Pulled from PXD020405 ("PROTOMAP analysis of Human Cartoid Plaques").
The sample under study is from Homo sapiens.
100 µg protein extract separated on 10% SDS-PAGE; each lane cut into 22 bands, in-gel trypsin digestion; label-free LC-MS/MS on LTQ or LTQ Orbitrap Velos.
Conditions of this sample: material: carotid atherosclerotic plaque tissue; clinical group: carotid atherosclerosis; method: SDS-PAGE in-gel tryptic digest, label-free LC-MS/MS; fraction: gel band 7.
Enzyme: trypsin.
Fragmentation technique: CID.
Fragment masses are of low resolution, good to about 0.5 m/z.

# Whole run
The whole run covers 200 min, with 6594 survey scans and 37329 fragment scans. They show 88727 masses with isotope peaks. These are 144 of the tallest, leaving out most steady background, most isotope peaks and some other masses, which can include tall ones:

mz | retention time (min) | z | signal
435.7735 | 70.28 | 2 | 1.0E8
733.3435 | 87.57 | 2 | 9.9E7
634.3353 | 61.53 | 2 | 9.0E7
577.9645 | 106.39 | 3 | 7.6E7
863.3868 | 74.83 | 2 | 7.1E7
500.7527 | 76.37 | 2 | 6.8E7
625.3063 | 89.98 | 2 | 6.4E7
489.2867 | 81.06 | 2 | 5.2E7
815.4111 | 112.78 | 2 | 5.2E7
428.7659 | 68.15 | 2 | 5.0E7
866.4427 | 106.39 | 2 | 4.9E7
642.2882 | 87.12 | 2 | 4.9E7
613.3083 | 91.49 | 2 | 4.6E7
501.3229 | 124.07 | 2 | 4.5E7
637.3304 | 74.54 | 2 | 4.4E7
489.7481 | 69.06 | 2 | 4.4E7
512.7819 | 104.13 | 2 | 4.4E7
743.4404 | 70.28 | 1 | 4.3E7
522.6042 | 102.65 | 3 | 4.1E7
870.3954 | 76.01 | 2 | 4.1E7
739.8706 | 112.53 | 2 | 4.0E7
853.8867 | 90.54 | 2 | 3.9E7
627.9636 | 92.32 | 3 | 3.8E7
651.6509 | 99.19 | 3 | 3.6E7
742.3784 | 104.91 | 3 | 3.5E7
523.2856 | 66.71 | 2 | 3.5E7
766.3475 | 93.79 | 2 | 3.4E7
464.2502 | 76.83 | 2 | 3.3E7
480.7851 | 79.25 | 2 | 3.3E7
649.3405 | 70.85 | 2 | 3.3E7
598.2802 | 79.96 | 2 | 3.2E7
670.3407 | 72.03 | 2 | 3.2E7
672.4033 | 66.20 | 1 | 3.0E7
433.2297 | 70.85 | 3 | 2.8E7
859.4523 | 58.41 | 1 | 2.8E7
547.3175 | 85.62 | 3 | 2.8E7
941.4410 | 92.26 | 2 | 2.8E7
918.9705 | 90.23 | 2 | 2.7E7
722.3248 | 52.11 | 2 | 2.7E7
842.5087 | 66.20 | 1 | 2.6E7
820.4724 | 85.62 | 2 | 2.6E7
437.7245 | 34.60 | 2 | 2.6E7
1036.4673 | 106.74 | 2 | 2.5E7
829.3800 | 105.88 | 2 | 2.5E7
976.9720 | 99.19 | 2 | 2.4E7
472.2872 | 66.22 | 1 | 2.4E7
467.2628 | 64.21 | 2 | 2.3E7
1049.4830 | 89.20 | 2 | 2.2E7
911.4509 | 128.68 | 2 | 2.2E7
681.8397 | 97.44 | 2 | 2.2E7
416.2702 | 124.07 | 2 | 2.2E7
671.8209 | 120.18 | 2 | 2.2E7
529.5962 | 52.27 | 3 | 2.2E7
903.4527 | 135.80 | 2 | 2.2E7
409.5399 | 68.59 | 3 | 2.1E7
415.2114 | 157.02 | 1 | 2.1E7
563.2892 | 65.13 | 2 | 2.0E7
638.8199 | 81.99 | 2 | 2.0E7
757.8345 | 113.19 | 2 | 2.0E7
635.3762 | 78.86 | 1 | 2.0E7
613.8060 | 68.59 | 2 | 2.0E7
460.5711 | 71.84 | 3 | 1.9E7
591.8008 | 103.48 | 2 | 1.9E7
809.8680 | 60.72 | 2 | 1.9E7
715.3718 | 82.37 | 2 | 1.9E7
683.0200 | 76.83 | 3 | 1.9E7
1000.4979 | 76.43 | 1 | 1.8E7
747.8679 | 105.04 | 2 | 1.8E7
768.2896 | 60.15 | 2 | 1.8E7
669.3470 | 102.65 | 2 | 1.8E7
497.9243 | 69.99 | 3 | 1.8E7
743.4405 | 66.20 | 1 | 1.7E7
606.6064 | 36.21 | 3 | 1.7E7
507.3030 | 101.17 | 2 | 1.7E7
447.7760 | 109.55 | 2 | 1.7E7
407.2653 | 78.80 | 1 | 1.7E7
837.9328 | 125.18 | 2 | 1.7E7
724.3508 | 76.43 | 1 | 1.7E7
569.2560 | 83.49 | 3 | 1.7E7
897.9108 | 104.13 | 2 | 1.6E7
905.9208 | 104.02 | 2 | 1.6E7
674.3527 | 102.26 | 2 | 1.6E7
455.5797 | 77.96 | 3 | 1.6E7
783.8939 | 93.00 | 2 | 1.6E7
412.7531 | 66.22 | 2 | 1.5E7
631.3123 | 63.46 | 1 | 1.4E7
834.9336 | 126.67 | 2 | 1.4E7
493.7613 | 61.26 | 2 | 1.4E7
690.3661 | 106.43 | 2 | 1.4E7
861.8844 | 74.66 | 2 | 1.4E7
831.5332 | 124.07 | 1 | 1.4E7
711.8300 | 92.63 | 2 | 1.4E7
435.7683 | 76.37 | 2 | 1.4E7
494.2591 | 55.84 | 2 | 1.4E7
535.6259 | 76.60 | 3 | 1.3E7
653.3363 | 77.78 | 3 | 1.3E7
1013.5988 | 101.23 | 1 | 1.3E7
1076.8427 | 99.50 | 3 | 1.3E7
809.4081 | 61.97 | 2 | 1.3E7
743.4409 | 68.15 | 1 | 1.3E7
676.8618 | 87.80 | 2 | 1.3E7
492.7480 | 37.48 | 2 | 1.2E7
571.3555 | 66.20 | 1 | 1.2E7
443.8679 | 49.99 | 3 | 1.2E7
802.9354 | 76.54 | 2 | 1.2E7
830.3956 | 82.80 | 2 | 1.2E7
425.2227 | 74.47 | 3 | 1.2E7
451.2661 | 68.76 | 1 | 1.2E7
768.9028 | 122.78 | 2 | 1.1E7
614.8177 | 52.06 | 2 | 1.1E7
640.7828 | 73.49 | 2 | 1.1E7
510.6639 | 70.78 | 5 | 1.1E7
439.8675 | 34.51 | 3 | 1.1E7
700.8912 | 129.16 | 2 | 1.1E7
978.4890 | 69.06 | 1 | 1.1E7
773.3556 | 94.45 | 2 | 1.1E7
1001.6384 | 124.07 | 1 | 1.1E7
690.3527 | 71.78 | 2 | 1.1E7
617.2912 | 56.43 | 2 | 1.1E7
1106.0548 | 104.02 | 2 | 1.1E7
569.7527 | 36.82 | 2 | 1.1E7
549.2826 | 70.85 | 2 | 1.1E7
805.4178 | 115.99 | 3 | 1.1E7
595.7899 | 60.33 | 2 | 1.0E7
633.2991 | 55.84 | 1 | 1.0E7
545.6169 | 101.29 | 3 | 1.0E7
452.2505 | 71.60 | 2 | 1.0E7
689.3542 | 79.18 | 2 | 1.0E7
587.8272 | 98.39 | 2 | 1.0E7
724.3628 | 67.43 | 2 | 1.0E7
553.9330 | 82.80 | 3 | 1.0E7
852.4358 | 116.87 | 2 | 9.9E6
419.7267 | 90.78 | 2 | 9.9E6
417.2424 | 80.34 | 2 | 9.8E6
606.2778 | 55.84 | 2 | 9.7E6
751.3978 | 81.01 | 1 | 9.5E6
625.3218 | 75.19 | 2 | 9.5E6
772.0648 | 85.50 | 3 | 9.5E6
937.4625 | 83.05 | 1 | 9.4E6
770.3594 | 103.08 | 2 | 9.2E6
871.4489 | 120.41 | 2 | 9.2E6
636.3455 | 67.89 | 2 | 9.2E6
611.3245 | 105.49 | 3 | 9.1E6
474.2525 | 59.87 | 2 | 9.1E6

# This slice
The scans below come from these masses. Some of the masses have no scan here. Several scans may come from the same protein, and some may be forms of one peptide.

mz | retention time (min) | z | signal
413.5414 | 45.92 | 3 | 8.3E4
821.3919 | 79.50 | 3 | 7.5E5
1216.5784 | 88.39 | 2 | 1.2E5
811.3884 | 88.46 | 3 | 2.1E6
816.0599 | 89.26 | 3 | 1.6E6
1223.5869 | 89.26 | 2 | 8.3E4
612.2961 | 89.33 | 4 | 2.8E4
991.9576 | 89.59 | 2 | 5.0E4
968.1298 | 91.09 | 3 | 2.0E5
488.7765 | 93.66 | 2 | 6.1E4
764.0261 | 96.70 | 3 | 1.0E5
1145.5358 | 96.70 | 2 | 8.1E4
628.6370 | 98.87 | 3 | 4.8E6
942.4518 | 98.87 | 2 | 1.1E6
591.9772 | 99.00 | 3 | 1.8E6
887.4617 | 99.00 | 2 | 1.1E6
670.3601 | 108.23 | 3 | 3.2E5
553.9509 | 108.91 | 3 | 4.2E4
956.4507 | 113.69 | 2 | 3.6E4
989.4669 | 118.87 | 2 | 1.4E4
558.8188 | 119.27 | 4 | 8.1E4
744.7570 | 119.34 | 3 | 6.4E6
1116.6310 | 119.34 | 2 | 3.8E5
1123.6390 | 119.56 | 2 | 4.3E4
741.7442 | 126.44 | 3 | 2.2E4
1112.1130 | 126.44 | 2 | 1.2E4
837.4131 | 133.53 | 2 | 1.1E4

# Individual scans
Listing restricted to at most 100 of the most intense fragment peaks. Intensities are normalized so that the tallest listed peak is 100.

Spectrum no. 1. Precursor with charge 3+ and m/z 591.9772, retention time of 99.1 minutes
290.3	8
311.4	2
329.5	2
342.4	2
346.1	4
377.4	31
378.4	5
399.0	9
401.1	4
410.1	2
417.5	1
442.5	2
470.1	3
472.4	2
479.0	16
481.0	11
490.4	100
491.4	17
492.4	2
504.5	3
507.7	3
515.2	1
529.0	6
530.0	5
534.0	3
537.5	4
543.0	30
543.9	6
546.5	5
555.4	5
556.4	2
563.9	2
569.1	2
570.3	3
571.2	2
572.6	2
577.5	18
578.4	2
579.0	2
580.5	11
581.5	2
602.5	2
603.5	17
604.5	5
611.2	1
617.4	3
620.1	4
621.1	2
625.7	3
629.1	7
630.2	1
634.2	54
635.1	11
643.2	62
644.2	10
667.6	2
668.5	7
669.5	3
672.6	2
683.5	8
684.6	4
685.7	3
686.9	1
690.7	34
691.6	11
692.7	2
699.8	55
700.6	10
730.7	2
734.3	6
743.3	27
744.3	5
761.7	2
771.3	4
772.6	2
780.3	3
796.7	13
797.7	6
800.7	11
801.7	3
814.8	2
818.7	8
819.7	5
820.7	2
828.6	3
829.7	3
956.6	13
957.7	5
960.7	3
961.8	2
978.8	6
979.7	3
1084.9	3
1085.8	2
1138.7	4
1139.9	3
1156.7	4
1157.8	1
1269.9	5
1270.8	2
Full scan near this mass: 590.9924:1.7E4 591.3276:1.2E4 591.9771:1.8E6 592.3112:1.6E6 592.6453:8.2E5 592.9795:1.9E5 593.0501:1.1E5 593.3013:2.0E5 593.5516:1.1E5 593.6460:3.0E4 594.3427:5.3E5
Fragment annotation:
290.3,y2+ +DR
377.4,y3+ +S
490.4,y4+ +I
603.5,y5+ +L
690.7,y6+ +S
761.7,y7+ +A
818.7,y8+ +G
978.8,y9+ +C[Carbamidomethyl]
546.5,y10++ +L
683.5,b6+
796.7,b7+ +L
399.0,b7++
956.6,b8+ +C[Carbamidomethyl]
479.0,b8++
543.0,b10++ +GA
643.2,b12++ +SL
699.8,b13++ +I
743.3,b14++ +S
800.7,b15++ +D
481.0,y9-H2O++
577.5,b11-H2O++
634.2,b12-H2O++
378.4,y3+ isotope
491.4,y4+ isotope
604.5,y5+ isotope
684.6,b6+ isotope
691.6,y6+ isotope
797.7,b7+ isotope
819.7,y8+ isotope
957.7,b8+ isotope
979.7,y9+ isotope
Best candidate: KSPQELLC[Carbamidomethyl]GASLISDR
Chance of being right: 99%
Competing matches: -

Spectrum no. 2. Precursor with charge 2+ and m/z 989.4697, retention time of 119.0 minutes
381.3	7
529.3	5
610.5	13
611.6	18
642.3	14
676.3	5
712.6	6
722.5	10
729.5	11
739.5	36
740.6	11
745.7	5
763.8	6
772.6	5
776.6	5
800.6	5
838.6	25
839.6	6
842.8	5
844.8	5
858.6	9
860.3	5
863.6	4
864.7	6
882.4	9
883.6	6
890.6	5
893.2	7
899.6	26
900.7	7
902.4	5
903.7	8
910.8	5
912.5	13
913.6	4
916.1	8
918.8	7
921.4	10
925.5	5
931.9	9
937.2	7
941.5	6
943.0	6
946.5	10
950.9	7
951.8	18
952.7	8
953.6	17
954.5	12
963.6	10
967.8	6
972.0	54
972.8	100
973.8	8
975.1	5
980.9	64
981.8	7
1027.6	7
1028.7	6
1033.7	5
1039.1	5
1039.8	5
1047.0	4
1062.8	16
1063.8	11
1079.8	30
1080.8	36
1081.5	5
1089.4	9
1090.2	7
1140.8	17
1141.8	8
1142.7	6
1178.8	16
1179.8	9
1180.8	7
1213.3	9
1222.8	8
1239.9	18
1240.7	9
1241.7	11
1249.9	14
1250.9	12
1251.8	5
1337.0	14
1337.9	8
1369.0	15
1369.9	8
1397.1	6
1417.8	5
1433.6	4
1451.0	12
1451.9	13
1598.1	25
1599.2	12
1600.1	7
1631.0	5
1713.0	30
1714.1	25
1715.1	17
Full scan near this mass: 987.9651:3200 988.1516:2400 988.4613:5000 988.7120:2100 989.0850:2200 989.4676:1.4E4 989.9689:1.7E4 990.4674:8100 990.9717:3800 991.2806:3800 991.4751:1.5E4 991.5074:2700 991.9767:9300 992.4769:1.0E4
Fragment annotation:
739.5,y5+
838.6,y6+ +V
951.8,y7+ +L
1079.8,y8+ +Q
1178.8,y9+ +V
1249.9,y10+ +A
1337.0,y11+ +S
1451.0,y12+ +N
1598.1,y13+ +F
1713.0,y14+ +D
921.4,y15++ +Q
381.3,b3+ +HQD
729.5,b6+ +FNS
800.6,b7+ +A
899.6,b8+ +V
1027.6,b9+ +Q
1140.8,b10+ +L
1239.9,b11+ +V
722.5,y5-NH3+
1062.8,y8-NH3+
712.6,b6-NH3+
1222.8,b11-NH3+
772.6,a7+
980.9,p-H2O++
740.6,y5+ isotope
839.6,y6+ isotope
900.7,b8+ isotope
952.7,y7+ isotope
1028.7,b9+ isotope
1063.8,y8-NH3+ isotope
1141.8,b10+ isotope
1179.8,y9+ isotope
1240.7,b11+ isotope
1250.9,y10+ isotope
1337.9,y11+ isotope
1599.2,y13+ isotope
1714.1,y14+ isotope
Best candidate: HQDFNSAVQLVE[Methyl]NFC[Carbamidomethyl]R
Chance of being right: 55%
Competing matches: HQDFNSAVQLVENFC[Carbamidomethyl]R[Methyl] [35%]
The fragments leave the site open.

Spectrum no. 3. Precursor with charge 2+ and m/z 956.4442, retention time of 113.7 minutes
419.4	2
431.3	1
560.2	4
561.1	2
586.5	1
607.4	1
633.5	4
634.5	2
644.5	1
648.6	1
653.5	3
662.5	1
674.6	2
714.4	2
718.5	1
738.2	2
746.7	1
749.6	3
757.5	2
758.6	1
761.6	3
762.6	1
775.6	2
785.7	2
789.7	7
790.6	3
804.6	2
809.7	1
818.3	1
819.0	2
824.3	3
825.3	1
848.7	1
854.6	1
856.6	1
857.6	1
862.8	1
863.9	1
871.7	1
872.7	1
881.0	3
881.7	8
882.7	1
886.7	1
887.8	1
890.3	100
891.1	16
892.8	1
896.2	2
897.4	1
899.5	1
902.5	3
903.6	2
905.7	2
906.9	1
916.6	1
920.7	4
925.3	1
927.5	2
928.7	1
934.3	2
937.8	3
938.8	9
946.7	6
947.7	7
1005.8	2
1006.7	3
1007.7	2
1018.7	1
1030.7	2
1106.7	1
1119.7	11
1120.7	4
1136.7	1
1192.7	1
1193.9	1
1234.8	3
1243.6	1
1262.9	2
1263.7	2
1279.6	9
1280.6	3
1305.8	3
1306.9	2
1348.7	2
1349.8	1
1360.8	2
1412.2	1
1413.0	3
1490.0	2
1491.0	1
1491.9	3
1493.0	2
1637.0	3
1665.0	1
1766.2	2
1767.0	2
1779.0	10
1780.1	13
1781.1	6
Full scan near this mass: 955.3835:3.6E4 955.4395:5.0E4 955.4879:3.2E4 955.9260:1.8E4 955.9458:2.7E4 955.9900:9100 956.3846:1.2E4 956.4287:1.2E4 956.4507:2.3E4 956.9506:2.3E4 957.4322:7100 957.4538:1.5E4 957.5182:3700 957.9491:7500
Fragment annotation:
633.5,y5+
789.7,y6+ +R
1119.7,y9+ +C[Carbamidomethyl]GL
1234.8,y10+ +D
1305.8,y11+ +A
653.5,y11++
1491.9,y13+ +GE
1279.6,b12+
1490.0,b14+ +PL
1637.0,b15+ +F
1348.7,a13+
947.7,p-H2O++
634.5,y5+ isotope
790.6,y6+ isotope
1120.7,y9+ isotope
1280.6,b12+ isotope
1306.9,y11+ isotope
1491.0,b14+ isotope
1493.0,y13+ isotope
Best candidate: [Formyl]-TFGSGEADC[Carbamidomethyl]GLRPLFEK
Chance of being right: 75%
Competing matches: -

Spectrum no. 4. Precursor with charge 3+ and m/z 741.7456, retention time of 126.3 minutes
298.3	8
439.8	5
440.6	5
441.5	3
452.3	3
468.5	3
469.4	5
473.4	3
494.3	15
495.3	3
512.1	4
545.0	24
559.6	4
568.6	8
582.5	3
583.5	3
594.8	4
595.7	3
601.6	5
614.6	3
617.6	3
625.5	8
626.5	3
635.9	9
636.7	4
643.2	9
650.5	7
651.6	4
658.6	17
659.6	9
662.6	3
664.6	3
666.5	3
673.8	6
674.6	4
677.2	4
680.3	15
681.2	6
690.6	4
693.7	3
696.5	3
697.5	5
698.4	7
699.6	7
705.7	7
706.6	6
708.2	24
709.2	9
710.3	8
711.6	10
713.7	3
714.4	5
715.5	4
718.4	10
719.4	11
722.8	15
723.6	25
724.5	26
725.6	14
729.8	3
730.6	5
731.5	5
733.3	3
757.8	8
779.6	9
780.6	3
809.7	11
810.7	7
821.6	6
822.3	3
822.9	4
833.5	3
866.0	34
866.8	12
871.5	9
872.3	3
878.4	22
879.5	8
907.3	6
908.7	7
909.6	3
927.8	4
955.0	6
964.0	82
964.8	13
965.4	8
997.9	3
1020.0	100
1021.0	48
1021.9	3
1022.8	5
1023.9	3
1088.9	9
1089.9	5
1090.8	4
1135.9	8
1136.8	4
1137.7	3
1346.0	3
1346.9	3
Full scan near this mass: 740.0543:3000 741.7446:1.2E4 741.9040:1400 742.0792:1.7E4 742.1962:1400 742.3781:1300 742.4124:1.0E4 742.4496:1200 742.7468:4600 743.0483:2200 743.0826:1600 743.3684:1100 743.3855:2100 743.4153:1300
Fragment annotation:
298.3,y2+ +C[Trioxidation]K
494.3,y4+ +PV
650.5,y5+ +R
779.6,y6+ +E
878.4,y7+ +V
1088.9,y9+ +PI
545.0,y9++
658.6,y11++ +NL
708.2,y12++ +V
757.8,y13++ +V
821.6,y14++ +Q
1020.0,y18++
680.3,y18+++
469.4,b5+
582.5,b6+ +L
809.7,b8+ +QV
908.7,b9+ +V
1135.9,b11+ +NL
568.6,b11++
1346.0,b13+ +PI
866.0,b16++ +VER
964.0,b18++ +PV
452.3,b5-NH3+
722.8,b14++ or y19+++
495.3,y4+ isotope
651.6,y5+ isotope
780.6,y6+ isotope
810.7,b8+ isotope
879.5,y7+ isotope
909.6,b9+ isotope
1089.9,y9+ isotope
1136.8,b11+ isotope
1346.9,b13+ isotope
Best candidate: GQPSVLQVVNLPIVERPVC[Trioxidation]K
Chance of being right: 75%
Competing matches: -

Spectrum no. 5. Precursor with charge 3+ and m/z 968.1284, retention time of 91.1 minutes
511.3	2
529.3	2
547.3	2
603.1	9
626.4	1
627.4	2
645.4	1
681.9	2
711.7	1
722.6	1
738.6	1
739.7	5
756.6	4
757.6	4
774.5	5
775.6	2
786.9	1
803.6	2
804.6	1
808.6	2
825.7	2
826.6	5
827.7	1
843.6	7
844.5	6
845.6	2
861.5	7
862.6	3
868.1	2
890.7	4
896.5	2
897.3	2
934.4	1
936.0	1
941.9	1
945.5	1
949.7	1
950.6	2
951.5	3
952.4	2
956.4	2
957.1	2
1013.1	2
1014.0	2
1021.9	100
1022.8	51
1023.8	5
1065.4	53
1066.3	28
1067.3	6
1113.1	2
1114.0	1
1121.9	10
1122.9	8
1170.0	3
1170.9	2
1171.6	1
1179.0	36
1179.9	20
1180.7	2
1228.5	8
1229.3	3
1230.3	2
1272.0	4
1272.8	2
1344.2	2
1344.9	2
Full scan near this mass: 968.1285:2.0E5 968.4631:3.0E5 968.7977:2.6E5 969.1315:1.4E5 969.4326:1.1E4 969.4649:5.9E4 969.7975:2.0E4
Fragment annotation:
603.1,y10++
803.6,y13++ +QC[Propionamide]V
1021.9,y17++
1065.4,y18++ +S
1121.9,y19++ +L
1179.0,y20++ +N
1228.5,y21++ +V
774.5,b8+
861.5,b9+ +S
529.3,b6-H2O+
775.6,b8+ isotope
862.6,b9+ isotope
Best candidate: SEGSSVNLSPPLEQC[Propionamide]VPDRGQQYQGR
Chance of being right: 35%
Competing matches: -

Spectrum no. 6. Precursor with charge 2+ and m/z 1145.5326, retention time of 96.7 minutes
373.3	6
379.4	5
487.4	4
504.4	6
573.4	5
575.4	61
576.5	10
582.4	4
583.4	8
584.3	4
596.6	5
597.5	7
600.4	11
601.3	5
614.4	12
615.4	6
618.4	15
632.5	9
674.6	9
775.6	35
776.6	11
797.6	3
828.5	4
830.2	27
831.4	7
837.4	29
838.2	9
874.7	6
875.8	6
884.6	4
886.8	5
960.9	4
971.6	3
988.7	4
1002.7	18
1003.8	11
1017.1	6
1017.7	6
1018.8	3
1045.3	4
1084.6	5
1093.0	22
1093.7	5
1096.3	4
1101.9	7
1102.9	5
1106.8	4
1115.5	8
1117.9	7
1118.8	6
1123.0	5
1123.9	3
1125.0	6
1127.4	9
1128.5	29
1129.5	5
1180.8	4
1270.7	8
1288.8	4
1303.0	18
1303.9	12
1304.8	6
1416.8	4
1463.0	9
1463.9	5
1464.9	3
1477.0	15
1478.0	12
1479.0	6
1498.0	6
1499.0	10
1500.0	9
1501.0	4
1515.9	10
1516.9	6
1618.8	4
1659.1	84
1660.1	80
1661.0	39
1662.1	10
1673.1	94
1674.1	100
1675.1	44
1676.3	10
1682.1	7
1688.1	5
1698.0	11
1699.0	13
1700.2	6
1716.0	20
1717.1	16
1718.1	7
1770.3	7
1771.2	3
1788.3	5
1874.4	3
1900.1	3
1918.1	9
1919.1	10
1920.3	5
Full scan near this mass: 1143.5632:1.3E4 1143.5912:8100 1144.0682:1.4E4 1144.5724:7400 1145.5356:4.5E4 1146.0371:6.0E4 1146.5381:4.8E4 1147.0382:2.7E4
Fragment annotation:
373.3,y3+ +TPR
504.4,y4+ +M
575.4,y5+ +A
674.6,y6+ +V
775.6,y7+ +T
874.7,y8+ +V
1002.7,y9+ +Q
1117.9,y10+ +D
1303.0,y12+ +GQ
1477.0,y13+ +C[Propionamide]
1673.1,y15+ +PV
837.4,y15++
1017.1,y18++ +C[Carbamidomethyl]SI
618.4,b5+
988.7,b8+ +PVC[Propionamide]
1288.8,b11+ +GQD
1416.8,b12+ +Q
1515.9,b13+ +V
1716.0,b15+ +TV
1918.1,b17+ +AM
600.4,b5-H2O+
797.6,b7-NH3+
971.6,b8-NH3+
1270.7,b11-H2O+
1499.0,b13-NH3+
1698.0,b15-H2O+
1699.0,b15-NH3+
1900.1,b17-H2O+
576.5,y5+ isotope
776.6,y7+ isotope
1003.8,y9+ isotope
1118.8,y10+ isotope
1303.9,y12+ isotope
1478.0,y13+ isotope
1500.0,b13-NH3+ isotope
1516.9,b13+ isotope
1674.1,y15+ isotope
1700.2,b15-NH3+ isotope
1717.1,b15+ isotope
1919.1,b17+ isotope
Best candidate: QEC[Carbamidomethyl]SIPVC[Propionamide]GQDQVTVAMTPR
Chance of being right: 90%
Competing matches: -

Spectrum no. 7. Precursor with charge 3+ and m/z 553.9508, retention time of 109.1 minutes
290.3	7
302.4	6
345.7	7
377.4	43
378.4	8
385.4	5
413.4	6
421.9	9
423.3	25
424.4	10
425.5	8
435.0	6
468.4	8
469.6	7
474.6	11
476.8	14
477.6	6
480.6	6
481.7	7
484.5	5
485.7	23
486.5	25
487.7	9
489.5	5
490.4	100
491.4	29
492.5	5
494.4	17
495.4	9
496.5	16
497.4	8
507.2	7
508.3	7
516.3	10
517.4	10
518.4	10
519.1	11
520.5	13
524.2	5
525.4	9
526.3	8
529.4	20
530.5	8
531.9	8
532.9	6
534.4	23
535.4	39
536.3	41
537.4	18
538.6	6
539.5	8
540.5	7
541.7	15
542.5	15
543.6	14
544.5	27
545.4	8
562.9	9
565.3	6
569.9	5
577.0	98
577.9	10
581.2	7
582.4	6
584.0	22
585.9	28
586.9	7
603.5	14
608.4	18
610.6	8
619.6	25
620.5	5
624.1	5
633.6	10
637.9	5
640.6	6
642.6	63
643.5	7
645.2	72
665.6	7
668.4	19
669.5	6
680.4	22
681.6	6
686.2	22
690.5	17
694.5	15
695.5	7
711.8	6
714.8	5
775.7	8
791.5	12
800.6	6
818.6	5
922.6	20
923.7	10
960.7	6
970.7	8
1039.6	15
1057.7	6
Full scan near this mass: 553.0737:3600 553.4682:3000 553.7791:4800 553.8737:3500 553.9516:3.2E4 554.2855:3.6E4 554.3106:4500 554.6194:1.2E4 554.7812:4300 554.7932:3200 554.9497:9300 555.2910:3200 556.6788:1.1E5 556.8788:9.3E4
Against scan 1, the neutral mass is about 114.08 Da lighter. The peaks in common include that scan's y2+, y3+, y4+, y5+, y6+ and y8+. Shifted by that mass, divided by the ion's charge: scan 1's b8++ to 421.9 (b7++ here), b12++ to 585.9 (b11++ here), b13++ to 642.6 (b12++ here), b14++ to 686.2 (b13++ here).
Fragment annotation:
290.3,y2+ +DR
377.4,y3+ +S
490.4,y4+ +I
603.5,y5+ +L
690.5,y6+ +S
818.6,y8+ +GA
668.4,b6+
421.9,b7++ +C[Propionamide]
970.7,b9+ +GA
1057.7,b10+ +S
529.4,b10++
585.9,b11++ +L
642.6,b12++ +I
686.2,b13++ +S
577.0,b11-H2O++
633.6,b12-H2O++
378.4,y3+ isotope
491.4,y4+ isotope
669.5,b6+ isotope
Best candidate: SPQELLC[Propionamide]GASLISDR
Chance of being right: 75%
Competing matches: -

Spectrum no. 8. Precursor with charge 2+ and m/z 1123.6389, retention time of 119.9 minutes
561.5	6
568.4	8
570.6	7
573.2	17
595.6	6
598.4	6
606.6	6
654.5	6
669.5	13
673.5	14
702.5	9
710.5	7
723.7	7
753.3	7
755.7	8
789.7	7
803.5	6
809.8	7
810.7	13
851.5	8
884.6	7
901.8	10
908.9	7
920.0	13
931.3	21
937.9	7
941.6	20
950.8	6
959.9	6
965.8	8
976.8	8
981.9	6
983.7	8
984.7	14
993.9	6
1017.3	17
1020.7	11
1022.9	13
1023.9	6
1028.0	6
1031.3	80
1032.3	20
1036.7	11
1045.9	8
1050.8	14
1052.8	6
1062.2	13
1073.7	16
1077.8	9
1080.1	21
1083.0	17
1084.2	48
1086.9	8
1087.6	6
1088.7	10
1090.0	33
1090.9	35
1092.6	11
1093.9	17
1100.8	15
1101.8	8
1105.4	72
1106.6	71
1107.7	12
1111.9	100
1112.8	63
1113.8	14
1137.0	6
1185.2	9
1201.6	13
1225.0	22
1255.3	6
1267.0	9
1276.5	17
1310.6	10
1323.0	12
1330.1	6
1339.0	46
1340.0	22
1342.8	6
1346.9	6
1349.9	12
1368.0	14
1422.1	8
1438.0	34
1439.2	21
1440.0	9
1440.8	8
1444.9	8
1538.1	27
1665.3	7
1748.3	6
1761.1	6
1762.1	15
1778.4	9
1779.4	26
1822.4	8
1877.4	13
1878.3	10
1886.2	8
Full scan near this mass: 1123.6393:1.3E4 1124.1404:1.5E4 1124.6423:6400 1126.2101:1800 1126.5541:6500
Fragment annotation:
673.5,y5+
901.8,y7+ +VE
1111.9,y9+ +PI
1225.0,y10+ +L
1339.0,y11+ +N
1438.0,y12+ +V
1665.3,y14+ +QV
1778.4,y15+ +L
1877.4,y16+ +V
1031.3,y18++ +PS
710.5,b7+
809.8,b8+ +V
908.9,b9+ +V
1022.9,b10+ +N
1444.9,b14+
884.6,y7-NH3+
1093.9,y9-H2O+
1761.1,y15-NH3+
1023.9,b10+ isotope
1112.8,y9+ isotope
1340.0,y11+ isotope
1439.2,y12+ isotope
1878.3,y16+ isotope
Best candidate: GQPSVLQVVNLPIVERPVC[Propionamide]K
Chance of being right: 65%
Competing matches: -

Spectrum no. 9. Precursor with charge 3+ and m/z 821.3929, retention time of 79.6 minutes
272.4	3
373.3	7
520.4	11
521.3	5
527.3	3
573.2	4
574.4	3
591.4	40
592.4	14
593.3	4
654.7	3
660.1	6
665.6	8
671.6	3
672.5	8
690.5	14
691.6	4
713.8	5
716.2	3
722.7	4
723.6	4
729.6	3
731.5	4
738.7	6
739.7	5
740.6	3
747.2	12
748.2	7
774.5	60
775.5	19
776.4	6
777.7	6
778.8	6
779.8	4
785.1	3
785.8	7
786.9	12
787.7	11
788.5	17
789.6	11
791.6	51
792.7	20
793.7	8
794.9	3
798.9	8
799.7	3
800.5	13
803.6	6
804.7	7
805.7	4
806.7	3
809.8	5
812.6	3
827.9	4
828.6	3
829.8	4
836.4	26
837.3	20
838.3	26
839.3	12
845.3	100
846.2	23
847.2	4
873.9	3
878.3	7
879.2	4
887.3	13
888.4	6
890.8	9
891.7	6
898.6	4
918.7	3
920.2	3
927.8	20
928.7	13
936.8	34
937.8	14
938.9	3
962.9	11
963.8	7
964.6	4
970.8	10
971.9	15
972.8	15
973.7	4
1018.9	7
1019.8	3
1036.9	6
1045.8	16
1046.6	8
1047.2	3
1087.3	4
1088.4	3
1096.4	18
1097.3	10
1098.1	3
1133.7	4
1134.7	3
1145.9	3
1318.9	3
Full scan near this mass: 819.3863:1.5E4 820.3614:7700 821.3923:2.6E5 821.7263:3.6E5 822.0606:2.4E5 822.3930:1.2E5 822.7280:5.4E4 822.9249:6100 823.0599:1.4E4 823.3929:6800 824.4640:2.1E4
Fragment annotation:
272.4,y2+ +PR
373.3,y3+ +T
520.4,y4+ +M[Oxidation]
591.4,y5+ +A
690.5,y6+ +V
791.6,y7+ +T
890.8,y8+ +V
1133.7,y10+ +DQ
1318.9,y12+ +GQ
660.1,y12++
747.2,y13++ +C[Propionamide]
845.3,y15++ +PV
774.5,b6+
970.8,b8+ +PV
665.6,b11++ +C[Propionamide]GQ
786.9,b13++ +DQ
887.3,b15++ +VT
936.8,b16++ +V
971.9,b17++ +A
1045.8,b18++ +M[Oxidation]
1096.4,b19++ +T
672.5,y6-H2O+
927.8,b16-H2O++
521.3,y4+ isotope
592.4,y5+ isotope
691.6,y6+ isotope
775.5,b6+ isotope
792.7,y7+ isotope
891.7,y8+ isotope
1134.7,y10+ isotope
Best candidate: RQEC[Carbamidomethyl]SIPVC[Propionamide]GQDQVTVAM[Oxidation]TPR
Chance of being right: 65%
Competing matches: -

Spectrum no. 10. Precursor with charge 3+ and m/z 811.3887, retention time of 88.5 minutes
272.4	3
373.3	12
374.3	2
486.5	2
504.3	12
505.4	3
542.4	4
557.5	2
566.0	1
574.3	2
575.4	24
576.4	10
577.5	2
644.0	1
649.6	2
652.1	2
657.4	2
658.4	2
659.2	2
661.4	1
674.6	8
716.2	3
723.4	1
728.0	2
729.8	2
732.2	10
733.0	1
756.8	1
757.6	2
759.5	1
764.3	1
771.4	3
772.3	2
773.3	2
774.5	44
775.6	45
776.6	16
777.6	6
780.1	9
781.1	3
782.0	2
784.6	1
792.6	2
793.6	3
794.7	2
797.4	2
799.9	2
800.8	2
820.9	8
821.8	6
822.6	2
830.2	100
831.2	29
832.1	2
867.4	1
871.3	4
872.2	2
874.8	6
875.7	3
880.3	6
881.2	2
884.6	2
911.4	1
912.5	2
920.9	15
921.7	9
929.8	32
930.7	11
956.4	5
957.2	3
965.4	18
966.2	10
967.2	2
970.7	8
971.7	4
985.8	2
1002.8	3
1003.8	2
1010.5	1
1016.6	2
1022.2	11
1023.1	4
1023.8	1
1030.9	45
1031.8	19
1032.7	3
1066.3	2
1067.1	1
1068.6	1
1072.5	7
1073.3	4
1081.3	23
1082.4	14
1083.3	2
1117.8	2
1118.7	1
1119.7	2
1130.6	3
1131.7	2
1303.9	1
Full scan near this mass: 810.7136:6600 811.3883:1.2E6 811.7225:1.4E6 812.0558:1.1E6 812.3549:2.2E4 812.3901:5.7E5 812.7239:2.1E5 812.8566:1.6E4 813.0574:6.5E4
Against scan 6, this peptide measures about 142.09 Da heavier. Shared peaks include that scan's y3+, y4+, y5+, y6+, y7+, y9+ and y10+. Shifted by that mass: that scan's b8+ to 1130.6 (b9+ here).
Fragment annotation:
272.4,y2+ +PR
373.3,y3+ +T
504.3,y4+ +M
575.4,y5+ +A
674.6,y6+ +V
775.6,y7+ +T
1002.8,y9+ +QV
1117.8,y10+ +D
652.1,y12++ +GQ
732.2,y13++ +C[Carbamidomethyl]
830.2,y15++ +PV
774.5,b6+
970.7,b8+ +PV
1130.6,b9+ +C[Carbamidomethyl]
716.2,b12++ +GQD
780.1,b13++ +Q
965.4,b17++
1030.9,b18++ +M
1081.3,b19++ +T
929.8,b16++ or y17++
374.3,y3+ isotope
505.4,y4+ isotope
576.4,y5+ isotope
776.6,y7+ isotope
971.7,b8+ isotope
1003.8,y9+ isotope
1118.7,y10+ isotope
1131.7,b9+ isotope
Best candidate: RQEC[Carbamidomethyl]SIPVC[Carbamidomethyl]GQDQVTVAMTPR
Chance of being right: 99%
Competing matches: -

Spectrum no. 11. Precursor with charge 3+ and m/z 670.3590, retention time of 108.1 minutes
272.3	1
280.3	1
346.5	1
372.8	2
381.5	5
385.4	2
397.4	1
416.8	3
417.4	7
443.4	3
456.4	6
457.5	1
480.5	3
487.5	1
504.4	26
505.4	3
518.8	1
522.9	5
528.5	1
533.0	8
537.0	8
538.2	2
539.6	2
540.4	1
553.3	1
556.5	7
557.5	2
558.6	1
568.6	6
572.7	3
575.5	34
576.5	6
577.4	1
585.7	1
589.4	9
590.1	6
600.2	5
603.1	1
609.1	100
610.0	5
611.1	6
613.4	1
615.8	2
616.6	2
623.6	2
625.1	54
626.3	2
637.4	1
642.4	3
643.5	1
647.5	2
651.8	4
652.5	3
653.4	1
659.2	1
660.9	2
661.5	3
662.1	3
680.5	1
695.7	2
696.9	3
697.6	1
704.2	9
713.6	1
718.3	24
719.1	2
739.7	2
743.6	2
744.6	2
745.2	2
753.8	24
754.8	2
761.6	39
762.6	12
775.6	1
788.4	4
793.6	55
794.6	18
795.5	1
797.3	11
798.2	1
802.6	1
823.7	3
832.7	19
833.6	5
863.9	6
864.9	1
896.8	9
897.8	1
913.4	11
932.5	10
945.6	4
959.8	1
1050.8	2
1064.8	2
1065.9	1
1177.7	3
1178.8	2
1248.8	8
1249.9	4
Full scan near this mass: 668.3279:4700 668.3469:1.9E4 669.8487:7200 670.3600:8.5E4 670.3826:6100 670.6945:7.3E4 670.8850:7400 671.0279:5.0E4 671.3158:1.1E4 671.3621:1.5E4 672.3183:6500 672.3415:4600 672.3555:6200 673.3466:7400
Fragment annotation:
417.4,y4+
504.4,y5+ +S
575.5,y6+ +A
761.6,y7+ +W
381.5,y7++
945.6,y9+ +LA
609.1,y11++ +PC[Propionamide]
913.4,y17++
385.4,b4+
793.6,b8+
533.0,b10++ +PC[Propionamide]
1177.7,b11+ +L
589.4,b11++
1248.8,b12+ +A
625.1,b12++
718.3,b13++ +W
753.8,b14++ +A
797.3,b15++ +S
896.8,b17++ +AQ
932.5,b18++ +A
832.7,y8+ or b16++
505.4,y5+ isotope
576.5,y6+ isotope
794.6,b8+ isotope
1178.8,b11+ isotope
1249.9,b12+ isotope
Best candidate: LAVTTHGLPC[Propionamide]LAWASAQAK
Chance of being right: 75%
Competing matches: -

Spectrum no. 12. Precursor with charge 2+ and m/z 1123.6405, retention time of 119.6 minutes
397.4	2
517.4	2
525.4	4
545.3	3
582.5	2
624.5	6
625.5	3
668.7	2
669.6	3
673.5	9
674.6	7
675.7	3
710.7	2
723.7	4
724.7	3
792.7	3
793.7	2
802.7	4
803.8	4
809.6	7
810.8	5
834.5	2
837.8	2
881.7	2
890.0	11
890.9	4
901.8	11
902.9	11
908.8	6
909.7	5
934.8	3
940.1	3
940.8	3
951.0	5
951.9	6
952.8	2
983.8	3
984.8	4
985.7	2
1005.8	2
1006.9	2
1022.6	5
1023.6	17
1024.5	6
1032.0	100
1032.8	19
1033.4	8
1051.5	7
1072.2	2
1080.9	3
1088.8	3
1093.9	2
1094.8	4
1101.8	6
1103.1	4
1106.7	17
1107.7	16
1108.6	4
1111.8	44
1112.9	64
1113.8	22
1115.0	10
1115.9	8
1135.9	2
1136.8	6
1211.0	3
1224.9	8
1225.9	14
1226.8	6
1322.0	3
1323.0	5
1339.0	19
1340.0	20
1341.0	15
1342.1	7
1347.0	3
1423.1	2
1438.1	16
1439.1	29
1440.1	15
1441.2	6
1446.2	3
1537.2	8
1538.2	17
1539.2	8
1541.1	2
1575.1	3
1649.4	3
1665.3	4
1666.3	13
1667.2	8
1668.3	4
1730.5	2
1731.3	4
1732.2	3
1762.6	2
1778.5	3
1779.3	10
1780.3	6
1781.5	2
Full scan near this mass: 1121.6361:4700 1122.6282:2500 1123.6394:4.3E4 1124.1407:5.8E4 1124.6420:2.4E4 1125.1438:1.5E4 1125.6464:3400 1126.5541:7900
Fragment annotation:
517.4,y4+
673.5,y5+ +R
802.7,y6+ +E
901.8,y7+ +V
1111.8,y9+ +PI
1224.9,y10+ +L
1339.0,y11+ +N
1438.1,y12+ +V
1537.2,y13+ +V
1665.3,y14+ +Q
890.0,y15++ +L
582.5,b6+
809.6,b8+ +QV
908.8,b9+ +V
1135.9,b11+ +NL
1093.9,y9-H2O+
1094.8,y9-NH3+
1322.0,y11-NH3+
792.7,b8-NH3+
1005.8,b10-NH3+
909.7,b9+ isotope
Best candidate: GQPSVLQVVNLPIVERPVC[Propionamide]K
Chance of being right: 65%
Competing matches: -

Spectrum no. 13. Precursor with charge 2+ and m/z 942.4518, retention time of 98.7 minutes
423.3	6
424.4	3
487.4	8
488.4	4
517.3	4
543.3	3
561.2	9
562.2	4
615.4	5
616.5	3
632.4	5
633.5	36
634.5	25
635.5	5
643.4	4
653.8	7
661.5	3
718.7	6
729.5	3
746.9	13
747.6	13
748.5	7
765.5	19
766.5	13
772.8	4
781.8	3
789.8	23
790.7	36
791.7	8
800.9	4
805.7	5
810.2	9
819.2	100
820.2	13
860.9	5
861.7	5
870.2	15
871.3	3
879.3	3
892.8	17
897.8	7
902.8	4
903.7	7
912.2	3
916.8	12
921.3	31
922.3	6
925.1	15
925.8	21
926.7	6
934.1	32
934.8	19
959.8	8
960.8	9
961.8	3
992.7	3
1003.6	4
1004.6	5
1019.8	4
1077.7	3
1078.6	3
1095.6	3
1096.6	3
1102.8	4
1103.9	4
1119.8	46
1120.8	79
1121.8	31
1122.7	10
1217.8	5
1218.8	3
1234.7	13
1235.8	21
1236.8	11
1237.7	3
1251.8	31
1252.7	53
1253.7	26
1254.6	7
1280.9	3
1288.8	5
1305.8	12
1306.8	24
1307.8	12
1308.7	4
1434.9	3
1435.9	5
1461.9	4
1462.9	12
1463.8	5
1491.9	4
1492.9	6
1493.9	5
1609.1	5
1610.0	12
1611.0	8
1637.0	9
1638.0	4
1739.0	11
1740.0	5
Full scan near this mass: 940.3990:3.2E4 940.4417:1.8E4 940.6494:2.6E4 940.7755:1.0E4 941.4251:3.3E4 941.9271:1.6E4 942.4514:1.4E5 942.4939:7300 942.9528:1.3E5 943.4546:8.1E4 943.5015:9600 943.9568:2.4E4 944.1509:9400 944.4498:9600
Fragment annotation:
423.3,y3+ +FEK
633.5,y5+ +PL
789.8,y6+ +R
902.8,y7+ +L
959.8,y8+ +G
1119.8,y9+ +C[Carbamidomethyl]
1234.7,y10+ +D
1305.8,y11+ +A
1434.9,y12+ +E
1491.9,y13+ +G
765.5,b8+
1095.6,b11+ +C[Carbamidomethyl]GL
1251.8,b12+ +R
1461.9,b14+ +PL
615.4,y5-H2O+
1102.8,y9-NH3+
1217.8,y10-NH3+
1288.8,y11-NH3+
632.4,b7-H2O+
747.6,b8-H2O+
1077.7,b11-H2O+
748.5,b8-H2O+ isotope
1218.8,y10-NH3+ isotope
Best candidate: TFGSGEADC[Carbamidomethyl]GLRPLFEK
Chance of being right: 99%
Competing matches: -

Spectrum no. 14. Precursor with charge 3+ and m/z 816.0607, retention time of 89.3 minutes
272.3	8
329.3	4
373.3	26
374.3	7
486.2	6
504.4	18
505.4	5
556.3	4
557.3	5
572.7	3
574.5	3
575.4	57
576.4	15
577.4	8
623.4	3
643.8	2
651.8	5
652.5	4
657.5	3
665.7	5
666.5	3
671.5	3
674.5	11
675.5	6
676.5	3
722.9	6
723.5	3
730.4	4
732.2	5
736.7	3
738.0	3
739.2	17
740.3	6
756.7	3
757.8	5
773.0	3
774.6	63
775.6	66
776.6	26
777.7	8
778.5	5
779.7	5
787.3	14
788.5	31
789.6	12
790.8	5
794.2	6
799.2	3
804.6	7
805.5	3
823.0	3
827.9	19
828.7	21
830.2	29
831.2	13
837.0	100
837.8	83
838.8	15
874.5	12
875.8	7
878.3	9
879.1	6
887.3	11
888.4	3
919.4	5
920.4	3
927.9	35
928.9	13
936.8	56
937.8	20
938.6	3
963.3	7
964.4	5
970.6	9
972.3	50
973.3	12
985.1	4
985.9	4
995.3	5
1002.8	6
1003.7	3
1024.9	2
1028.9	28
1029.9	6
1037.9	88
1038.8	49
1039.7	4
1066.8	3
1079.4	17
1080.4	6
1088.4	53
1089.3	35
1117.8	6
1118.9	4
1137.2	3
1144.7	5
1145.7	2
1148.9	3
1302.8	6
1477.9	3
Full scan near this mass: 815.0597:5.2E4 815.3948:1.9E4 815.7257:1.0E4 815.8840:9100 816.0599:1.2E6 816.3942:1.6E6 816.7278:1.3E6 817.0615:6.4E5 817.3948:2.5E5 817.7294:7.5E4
Relative to scan 10, the neutral mass is about 14.02 Da heavier. Shared peaks include that scan's y2+, y3+, y4+, y5+, y6+, y7+, y9+ and y10+. Shifted by that mass, divided by the ion's charge: scan 10's b9+ to 1144.7, b13++ to 787.3, b17++ to 972.3, b18++ to 1037.9, b19++ to 1088.4.
Fragment annotation:
272.3,y2+ +PR
373.3,y3+ +T
504.4,y4+ +M
575.4,y5+ +A
674.5,y6+ +V
775.6,y7+ +T
874.5,y8+ +V
1002.8,y9+ +Q
1117.8,y10+ +D
623.4,y11++ +Q
1302.8,y12+ +G
739.2,y13++ +C[Propionamide]
788.5,y14++ +V
574.5,b4+
774.6,b6+ +SI
970.6,b8+ +PV
1144.7,b9+ +C[Propionamide]
787.3,b13++
887.3,b15++ +VT
936.8,b16++ +V
972.3,b17++ +A
1037.9,b18++ +M
1088.4,b19++ +T
878.3,b15-H2O++
1079.4,b19-H2O++
1028.9,b18-H2O++ or b18-NH3++
374.3,y3+ isotope
505.4,y4+ isotope
576.4,y5+ isotope
675.5,y6+ isotope
776.6,y7+ isotope
1003.7,y9+ isotope
1118.9,y10+ isotope
Best candidate: RQEC[Carbamidomethyl]SIPVC[Propionamide]GQDQVTVAMTPR
Chance of being right: 90%
Competing matches: -

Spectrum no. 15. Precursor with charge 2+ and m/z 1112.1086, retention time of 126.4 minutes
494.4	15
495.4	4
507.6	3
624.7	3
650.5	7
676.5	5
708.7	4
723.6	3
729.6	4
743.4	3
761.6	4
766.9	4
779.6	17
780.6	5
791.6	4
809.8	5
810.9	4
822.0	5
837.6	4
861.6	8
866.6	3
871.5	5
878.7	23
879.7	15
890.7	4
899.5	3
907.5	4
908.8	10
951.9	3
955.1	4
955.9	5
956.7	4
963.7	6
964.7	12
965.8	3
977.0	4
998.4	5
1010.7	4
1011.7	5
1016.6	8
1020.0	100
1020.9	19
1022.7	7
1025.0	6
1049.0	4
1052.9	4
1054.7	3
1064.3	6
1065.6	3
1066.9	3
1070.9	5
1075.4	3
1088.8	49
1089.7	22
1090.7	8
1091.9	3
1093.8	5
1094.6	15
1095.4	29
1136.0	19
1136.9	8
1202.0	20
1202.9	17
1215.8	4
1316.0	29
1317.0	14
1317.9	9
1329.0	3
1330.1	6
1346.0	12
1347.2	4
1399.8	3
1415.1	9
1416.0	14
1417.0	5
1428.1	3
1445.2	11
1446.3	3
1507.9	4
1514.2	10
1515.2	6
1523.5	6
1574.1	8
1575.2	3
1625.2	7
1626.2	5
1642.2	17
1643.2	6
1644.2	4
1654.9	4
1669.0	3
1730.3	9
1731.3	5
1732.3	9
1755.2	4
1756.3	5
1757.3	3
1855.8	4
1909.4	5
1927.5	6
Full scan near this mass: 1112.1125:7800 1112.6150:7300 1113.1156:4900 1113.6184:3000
Fragment annotation:
494.4,y4+
779.6,y6+ +ER
878.7,y7+ +V
1088.8,y9+ +PI
1202.0,y10+ +L
1316.0,y11+ +N
1415.1,y12+ +V
1514.2,y13+ +V
1642.2,y14+ +Q
1755.2,y15+ +L
1020.0,y18++ +PSV
809.8,b8+
908.8,b9+ +V
1136.0,b11+ +NL
1346.0,b13+ +PI
1445.2,b14+ +V
1574.1,b15+ +E
1730.3,b16+ +R
761.6,y6-H2O+
861.6,y7-NH3+
1625.2,y14-NH3+
890.7,b9-H2O+
1329.0,b13-NH3+
1428.1,b14-NH3+
1909.4,b18-NH3+
495.4,y4+ isotope
780.6,y6+ isotope
879.7,y7+ isotope
1089.7,y9+ isotope
1136.9,b11+ isotope
1202.9,y10+ isotope
1317.0,y11+ isotope
1446.3,b14+ isotope
1515.2,y13+ isotope
1575.2,b15+ isotope
1626.2,y14-NH3+ isotope
1643.2,y14+ isotope
1731.3,b16+ isotope
Best candidate: GQPSVLQVVNLPIVERPVC[Trioxidation]K
Chance of being right: 70%
Competing matches: -

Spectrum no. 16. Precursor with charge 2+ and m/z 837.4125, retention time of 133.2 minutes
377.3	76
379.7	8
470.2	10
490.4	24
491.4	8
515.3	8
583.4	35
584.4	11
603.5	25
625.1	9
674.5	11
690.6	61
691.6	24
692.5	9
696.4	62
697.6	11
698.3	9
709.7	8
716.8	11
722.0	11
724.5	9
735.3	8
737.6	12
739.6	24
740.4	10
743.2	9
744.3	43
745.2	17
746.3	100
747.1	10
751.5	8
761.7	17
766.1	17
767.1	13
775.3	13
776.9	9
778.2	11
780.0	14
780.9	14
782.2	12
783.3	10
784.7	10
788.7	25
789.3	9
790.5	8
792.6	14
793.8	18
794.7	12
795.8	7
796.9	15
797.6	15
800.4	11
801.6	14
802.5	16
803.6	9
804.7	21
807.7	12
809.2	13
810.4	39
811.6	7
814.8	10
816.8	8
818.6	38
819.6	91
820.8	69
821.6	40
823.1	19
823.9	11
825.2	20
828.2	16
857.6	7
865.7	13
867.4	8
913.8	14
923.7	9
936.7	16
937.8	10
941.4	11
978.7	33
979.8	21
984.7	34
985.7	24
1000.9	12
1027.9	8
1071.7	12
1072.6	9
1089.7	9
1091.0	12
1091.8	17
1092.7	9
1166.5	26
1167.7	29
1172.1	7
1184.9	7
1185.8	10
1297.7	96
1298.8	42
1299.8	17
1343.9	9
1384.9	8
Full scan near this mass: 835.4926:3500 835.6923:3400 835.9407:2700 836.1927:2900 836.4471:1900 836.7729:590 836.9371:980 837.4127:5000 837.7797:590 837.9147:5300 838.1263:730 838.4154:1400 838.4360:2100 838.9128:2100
Compared with scan 1, this peptide measures about 100.10 Da lighter. Recurring here: scan 1's y3+, y4+, y5+, y6+, y7+, y8+ and y9+. Shifted by that mass: that scan's b6+ to 583.4 (b5+ here), b7+ to 696.4 (b6+ here).
Fragment annotation:
377.3,y3+ +SDR
490.4,y4+ +I
603.5,y5+ +L
690.6,y6+ +S
761.7,y7+ +A
818.6,y8+ +G
978.7,y9+ +C[Carbamidomethyl]
1091.8,y10+ +L
470.2,b4+
583.4,b5+ +L
696.4,b6+ +L
913.8,b8+ +C[Carbamidomethyl]G
984.7,b9+ +A
1071.7,b10+ +S
1184.9,b11+ +L
1297.7,b12+ +I
1384.9,b13+ +S
1167.7,b11-NH3+
491.4,y4+ isotope
584.4,b5+ isotope
691.6,y6+ isotope
697.6,b6+ isotope
979.8,y9+ isotope
985.7,b9+ isotope
1072.6,b10+ isotope
1092.7,y10+ isotope
1298.8,b12+ isotope
Best candidate: [Formyl]-SPQELLC[Carbamidomethyl]GASLISDR
Chance of being right: 85%
Competing matches: -

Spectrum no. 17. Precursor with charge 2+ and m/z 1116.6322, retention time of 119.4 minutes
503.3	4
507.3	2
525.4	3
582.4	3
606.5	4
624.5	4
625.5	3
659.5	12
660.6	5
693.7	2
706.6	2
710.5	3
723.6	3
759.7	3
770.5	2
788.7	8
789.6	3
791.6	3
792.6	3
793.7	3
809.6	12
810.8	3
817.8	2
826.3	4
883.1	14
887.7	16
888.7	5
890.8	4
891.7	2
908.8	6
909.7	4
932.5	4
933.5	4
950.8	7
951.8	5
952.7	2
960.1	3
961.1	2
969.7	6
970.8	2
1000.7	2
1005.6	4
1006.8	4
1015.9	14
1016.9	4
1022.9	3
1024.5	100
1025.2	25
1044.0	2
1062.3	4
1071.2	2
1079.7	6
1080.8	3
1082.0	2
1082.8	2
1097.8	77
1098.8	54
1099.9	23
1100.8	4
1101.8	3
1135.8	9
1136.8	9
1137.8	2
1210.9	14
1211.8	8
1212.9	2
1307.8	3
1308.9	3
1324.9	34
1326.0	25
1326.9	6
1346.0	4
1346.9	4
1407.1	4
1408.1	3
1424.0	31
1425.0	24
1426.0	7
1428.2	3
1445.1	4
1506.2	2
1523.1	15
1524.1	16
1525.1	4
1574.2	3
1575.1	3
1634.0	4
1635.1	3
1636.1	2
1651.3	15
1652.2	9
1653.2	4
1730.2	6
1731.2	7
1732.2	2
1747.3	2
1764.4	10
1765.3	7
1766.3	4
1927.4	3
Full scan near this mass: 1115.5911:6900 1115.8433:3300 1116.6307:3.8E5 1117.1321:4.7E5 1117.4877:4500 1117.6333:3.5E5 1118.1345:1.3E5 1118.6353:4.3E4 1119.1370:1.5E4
Fragment annotation:
503.3,y4+
659.5,y5+ +R
788.7,y6+ +E
887.7,y7+ +V
1000.7,y8+ +I
1097.8,y9+ +P
1210.9,y10+ +L
1324.9,y11+ +N
1424.0,y12+ +V
1523.1,y13+ +V
1651.3,y14+ +Q
1024.5,y18++
710.5,b7+
809.6,b8+ +V
908.8,b9+ +V
1022.9,b10+ +N
1135.8,b11+ +L
1346.0,b13+ +PI
1445.1,b14+ +V
1574.2,b15+ +E
1730.2,b16+ +R
770.5,y6-H2O+
1307.8,y11-NH3+
1634.0,y14-NH3+
791.6,b8-H2O+
792.6,b8-NH3+
1005.6,b10-NH3+
660.6,y5+ isotope
789.6,y6+ isotope
810.8,b8+ isotope
888.7,y7+ isotope
909.7,b9+ isotope
1006.8,b10-NH3+ isotope
1098.8,y9+ isotope
1211.8,y10+ isotope
1308.9,y11-NH3+ isotope
1326.0,y11+ isotope
1346.9,b13+ isotope
1425.0,y12+ isotope
1524.1,y13+ isotope
1575.1,b15+ isotope
1635.1,y14-NH3+ isotope
1652.2,y14+ isotope
1731.2,b16+ isotope
Best candidate: GQPSVLQVVNLPIVERPVC[Carbamidomethyl]K
Chance of being right: 99%
Competing matches: -

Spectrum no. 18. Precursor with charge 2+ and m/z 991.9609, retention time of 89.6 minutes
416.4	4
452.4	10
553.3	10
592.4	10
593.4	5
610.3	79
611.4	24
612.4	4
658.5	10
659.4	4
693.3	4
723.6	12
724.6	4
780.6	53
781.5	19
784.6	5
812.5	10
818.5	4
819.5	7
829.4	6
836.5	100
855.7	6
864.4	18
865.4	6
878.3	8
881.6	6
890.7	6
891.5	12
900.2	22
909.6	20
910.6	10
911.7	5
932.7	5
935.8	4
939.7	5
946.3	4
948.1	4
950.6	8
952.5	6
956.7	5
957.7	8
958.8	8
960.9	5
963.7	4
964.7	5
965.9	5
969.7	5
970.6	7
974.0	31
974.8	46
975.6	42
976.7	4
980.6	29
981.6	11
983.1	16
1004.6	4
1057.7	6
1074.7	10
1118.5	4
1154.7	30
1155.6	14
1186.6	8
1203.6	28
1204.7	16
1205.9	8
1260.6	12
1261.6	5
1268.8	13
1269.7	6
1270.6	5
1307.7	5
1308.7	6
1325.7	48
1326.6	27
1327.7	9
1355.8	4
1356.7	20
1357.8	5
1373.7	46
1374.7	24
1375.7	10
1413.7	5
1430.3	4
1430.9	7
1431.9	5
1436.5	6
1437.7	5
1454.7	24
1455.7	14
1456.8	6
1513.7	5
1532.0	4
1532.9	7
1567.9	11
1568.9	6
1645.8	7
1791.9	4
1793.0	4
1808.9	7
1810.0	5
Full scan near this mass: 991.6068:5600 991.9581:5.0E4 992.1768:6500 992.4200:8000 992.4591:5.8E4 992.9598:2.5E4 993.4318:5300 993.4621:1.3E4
Fragment annotation:
452.4,y3+ +NYR
553.3,y4+ +T
610.3,y5+ +G
723.6,y6+ +L
780.6,y7+ +G
909.6,y8+ +E
980.6,y9+ +A
1154.7,y10+ +C[Propionamide]
1268.8,y11+ +N
1325.7,y12+ +G
1454.7,y13+ +E
1567.9,y14+ +L
784.6,y14++
864.4,y15++ +C[Carbamidomethyl]
900.2,y16++ +A
416.4,b4+
658.5,b6+ +LE
829.4,b8+ +GN
1074.7,b10+ +C[Propionamide]A
1203.6,b11+ +E
1260.6,b12+ +G
1373.7,b13+ +L
1430.9,b14+ +G
1645.8,b16+ +TN
1808.9,b17+ +Y
592.4,y5-H2O+
963.7,y9-NH3+
1307.7,y12-H2O+
1308.7,y12-NH3+
812.5,b8-NH3+
1186.6,b11-NH3+
1355.8,b13-H2O+
1356.7,b13-NH3+
1413.7,b14-NH3+
1513.7,b15-H2O+
1791.9,b17-NH3+
983.1,p-H2O++
611.4,y5+ isotope
659.4,b6+ isotope
724.6,y6+ isotope
781.5,y7+ isotope
910.6,y8+ isotope
981.6,y9+ isotope
1155.6,y10+ isotope
1204.7,b11+ isotope
1261.6,b12+ isotope
1269.7,y11+ isotope
1326.6,y12+ isotope
1357.8,b13-NH3+ isotope
1374.7,b13+ isotope
1431.9,b14+ isotope
1455.7,y13+ isotope
1568.9,y14+ isotope
1793.0,b17-NH3+ isotope
1810.0,b17+ isotope
Best candidate: LAAC[Carbamidomethyl]LEGNC[Propionamide]AEGLGTNYR
Chance of being right: 75%
Competing matches: -

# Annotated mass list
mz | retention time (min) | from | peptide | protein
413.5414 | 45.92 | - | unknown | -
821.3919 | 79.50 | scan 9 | RQEC[Carbamidomethyl]SIPVC[Propionamide]GQDQVTVAM[Oxidation]TPR (uncertain) | F2, if the peptide is right
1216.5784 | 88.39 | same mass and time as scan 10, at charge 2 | RQEC[Carbamidomethyl]SIPVC[Carbamidomethyl]GQDQVTVAMTPR | F2
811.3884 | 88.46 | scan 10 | RQEC[Carbamidomethyl]SIPVC[Carbamidomethyl]GQDQVTVAMTPR | F2
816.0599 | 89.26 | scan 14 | RQEC[Carbamidomethyl]SIPVC[Propionamide]GQDQVTVAMTPR | F2
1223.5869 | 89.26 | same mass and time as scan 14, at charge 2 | RQEC[Carbamidomethyl]SIPVC[Propionamide]GQDQVTVAMTPR | F2
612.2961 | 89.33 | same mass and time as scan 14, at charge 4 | RQEC[Carbamidomethyl]SIPVC[Propionamide]GQDQVTVAMTPR | F2
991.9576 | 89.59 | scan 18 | LAAC[Carbamidomethyl]LEGNC[Propionamide]AEGLGTNYR (uncertain) | F2, if the peptide is right
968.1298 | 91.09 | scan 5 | SEGSSVNLSPPLEQC[Propionamide]VPDRGQQYQGR (only a guess) | F2, if the peptide is right
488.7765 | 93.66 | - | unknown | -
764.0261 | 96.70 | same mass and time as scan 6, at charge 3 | QEC[Carbamidomethyl]SIPVC[Propionamide]GQDQVTVAMTPR | F2
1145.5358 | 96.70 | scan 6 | QEC[Carbamidomethyl]SIPVC[Propionamide]GQDQVTVAMTPR | F2
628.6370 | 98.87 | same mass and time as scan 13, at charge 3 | TFGSGEADC[Carbamidomethyl]GLRPLFEK | F2
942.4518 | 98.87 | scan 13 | TFGSGEADC[Carbamidomethyl]GLRPLFEK | F2
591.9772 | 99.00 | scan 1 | KSPQELLC[Carbamidomethyl]GASLISDR | F2
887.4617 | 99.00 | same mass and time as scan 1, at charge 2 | KSPQELLC[Carbamidomethyl]GASLISDR | F2
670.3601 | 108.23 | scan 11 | LAVTTHGLPC[Propionamide]LAWASAQAK (uncertain) | F2, if the peptide is right
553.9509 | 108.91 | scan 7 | SPQELLC[Propionamide]GASLISDR (uncertain) | F2, if the peptide is right
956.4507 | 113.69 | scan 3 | [Formyl]-TFGSGEADC[Carbamidomethyl]GLRPLFEK (uncertain) | F2, if the peptide is right
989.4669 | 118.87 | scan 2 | HQDFNSAVQLVE[Methyl]NFC[Carbamidomethyl]R (site uncertain) | F2
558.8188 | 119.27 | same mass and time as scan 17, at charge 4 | GQPSVLQVVNLPIVERPVC[Carbamidomethyl]K | F2
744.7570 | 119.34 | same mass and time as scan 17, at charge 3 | GQPSVLQVVNLPIVERPVC[Carbamidomethyl]K | F2
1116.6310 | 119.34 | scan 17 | GQPSVLQVVNLPIVERPVC[Carbamidomethyl]K | F2
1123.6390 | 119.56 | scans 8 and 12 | GQPSVLQVVNLPIVERPVC[Propionamide]K (uncertain) | F2, if the peptide is right
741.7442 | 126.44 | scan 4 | GQPSVLQVVNLPIVERPVC[Trioxidation]K (uncertain) | F2, if the peptide is right
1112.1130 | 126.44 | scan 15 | GQPSVLQVVNLPIVERPVC[Trioxidation]K (uncertain) | F2, if the peptide is right
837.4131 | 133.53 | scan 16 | [Formyl]-SPQELLC[Carbamidomethyl]GASLISDR | F2

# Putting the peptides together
- Scans 1, 2, 6, 10, 13, 14, 16 and 17: 7 peptides of Prothrombin (F2, P00734). These scans cover residues 178-198, 248-263, 328-344, 384-399 and 518-537 of its 622 residues. Scans 3, 4, 5, 7, 8, 9, 11, 12, 15 and 18 may belong here too.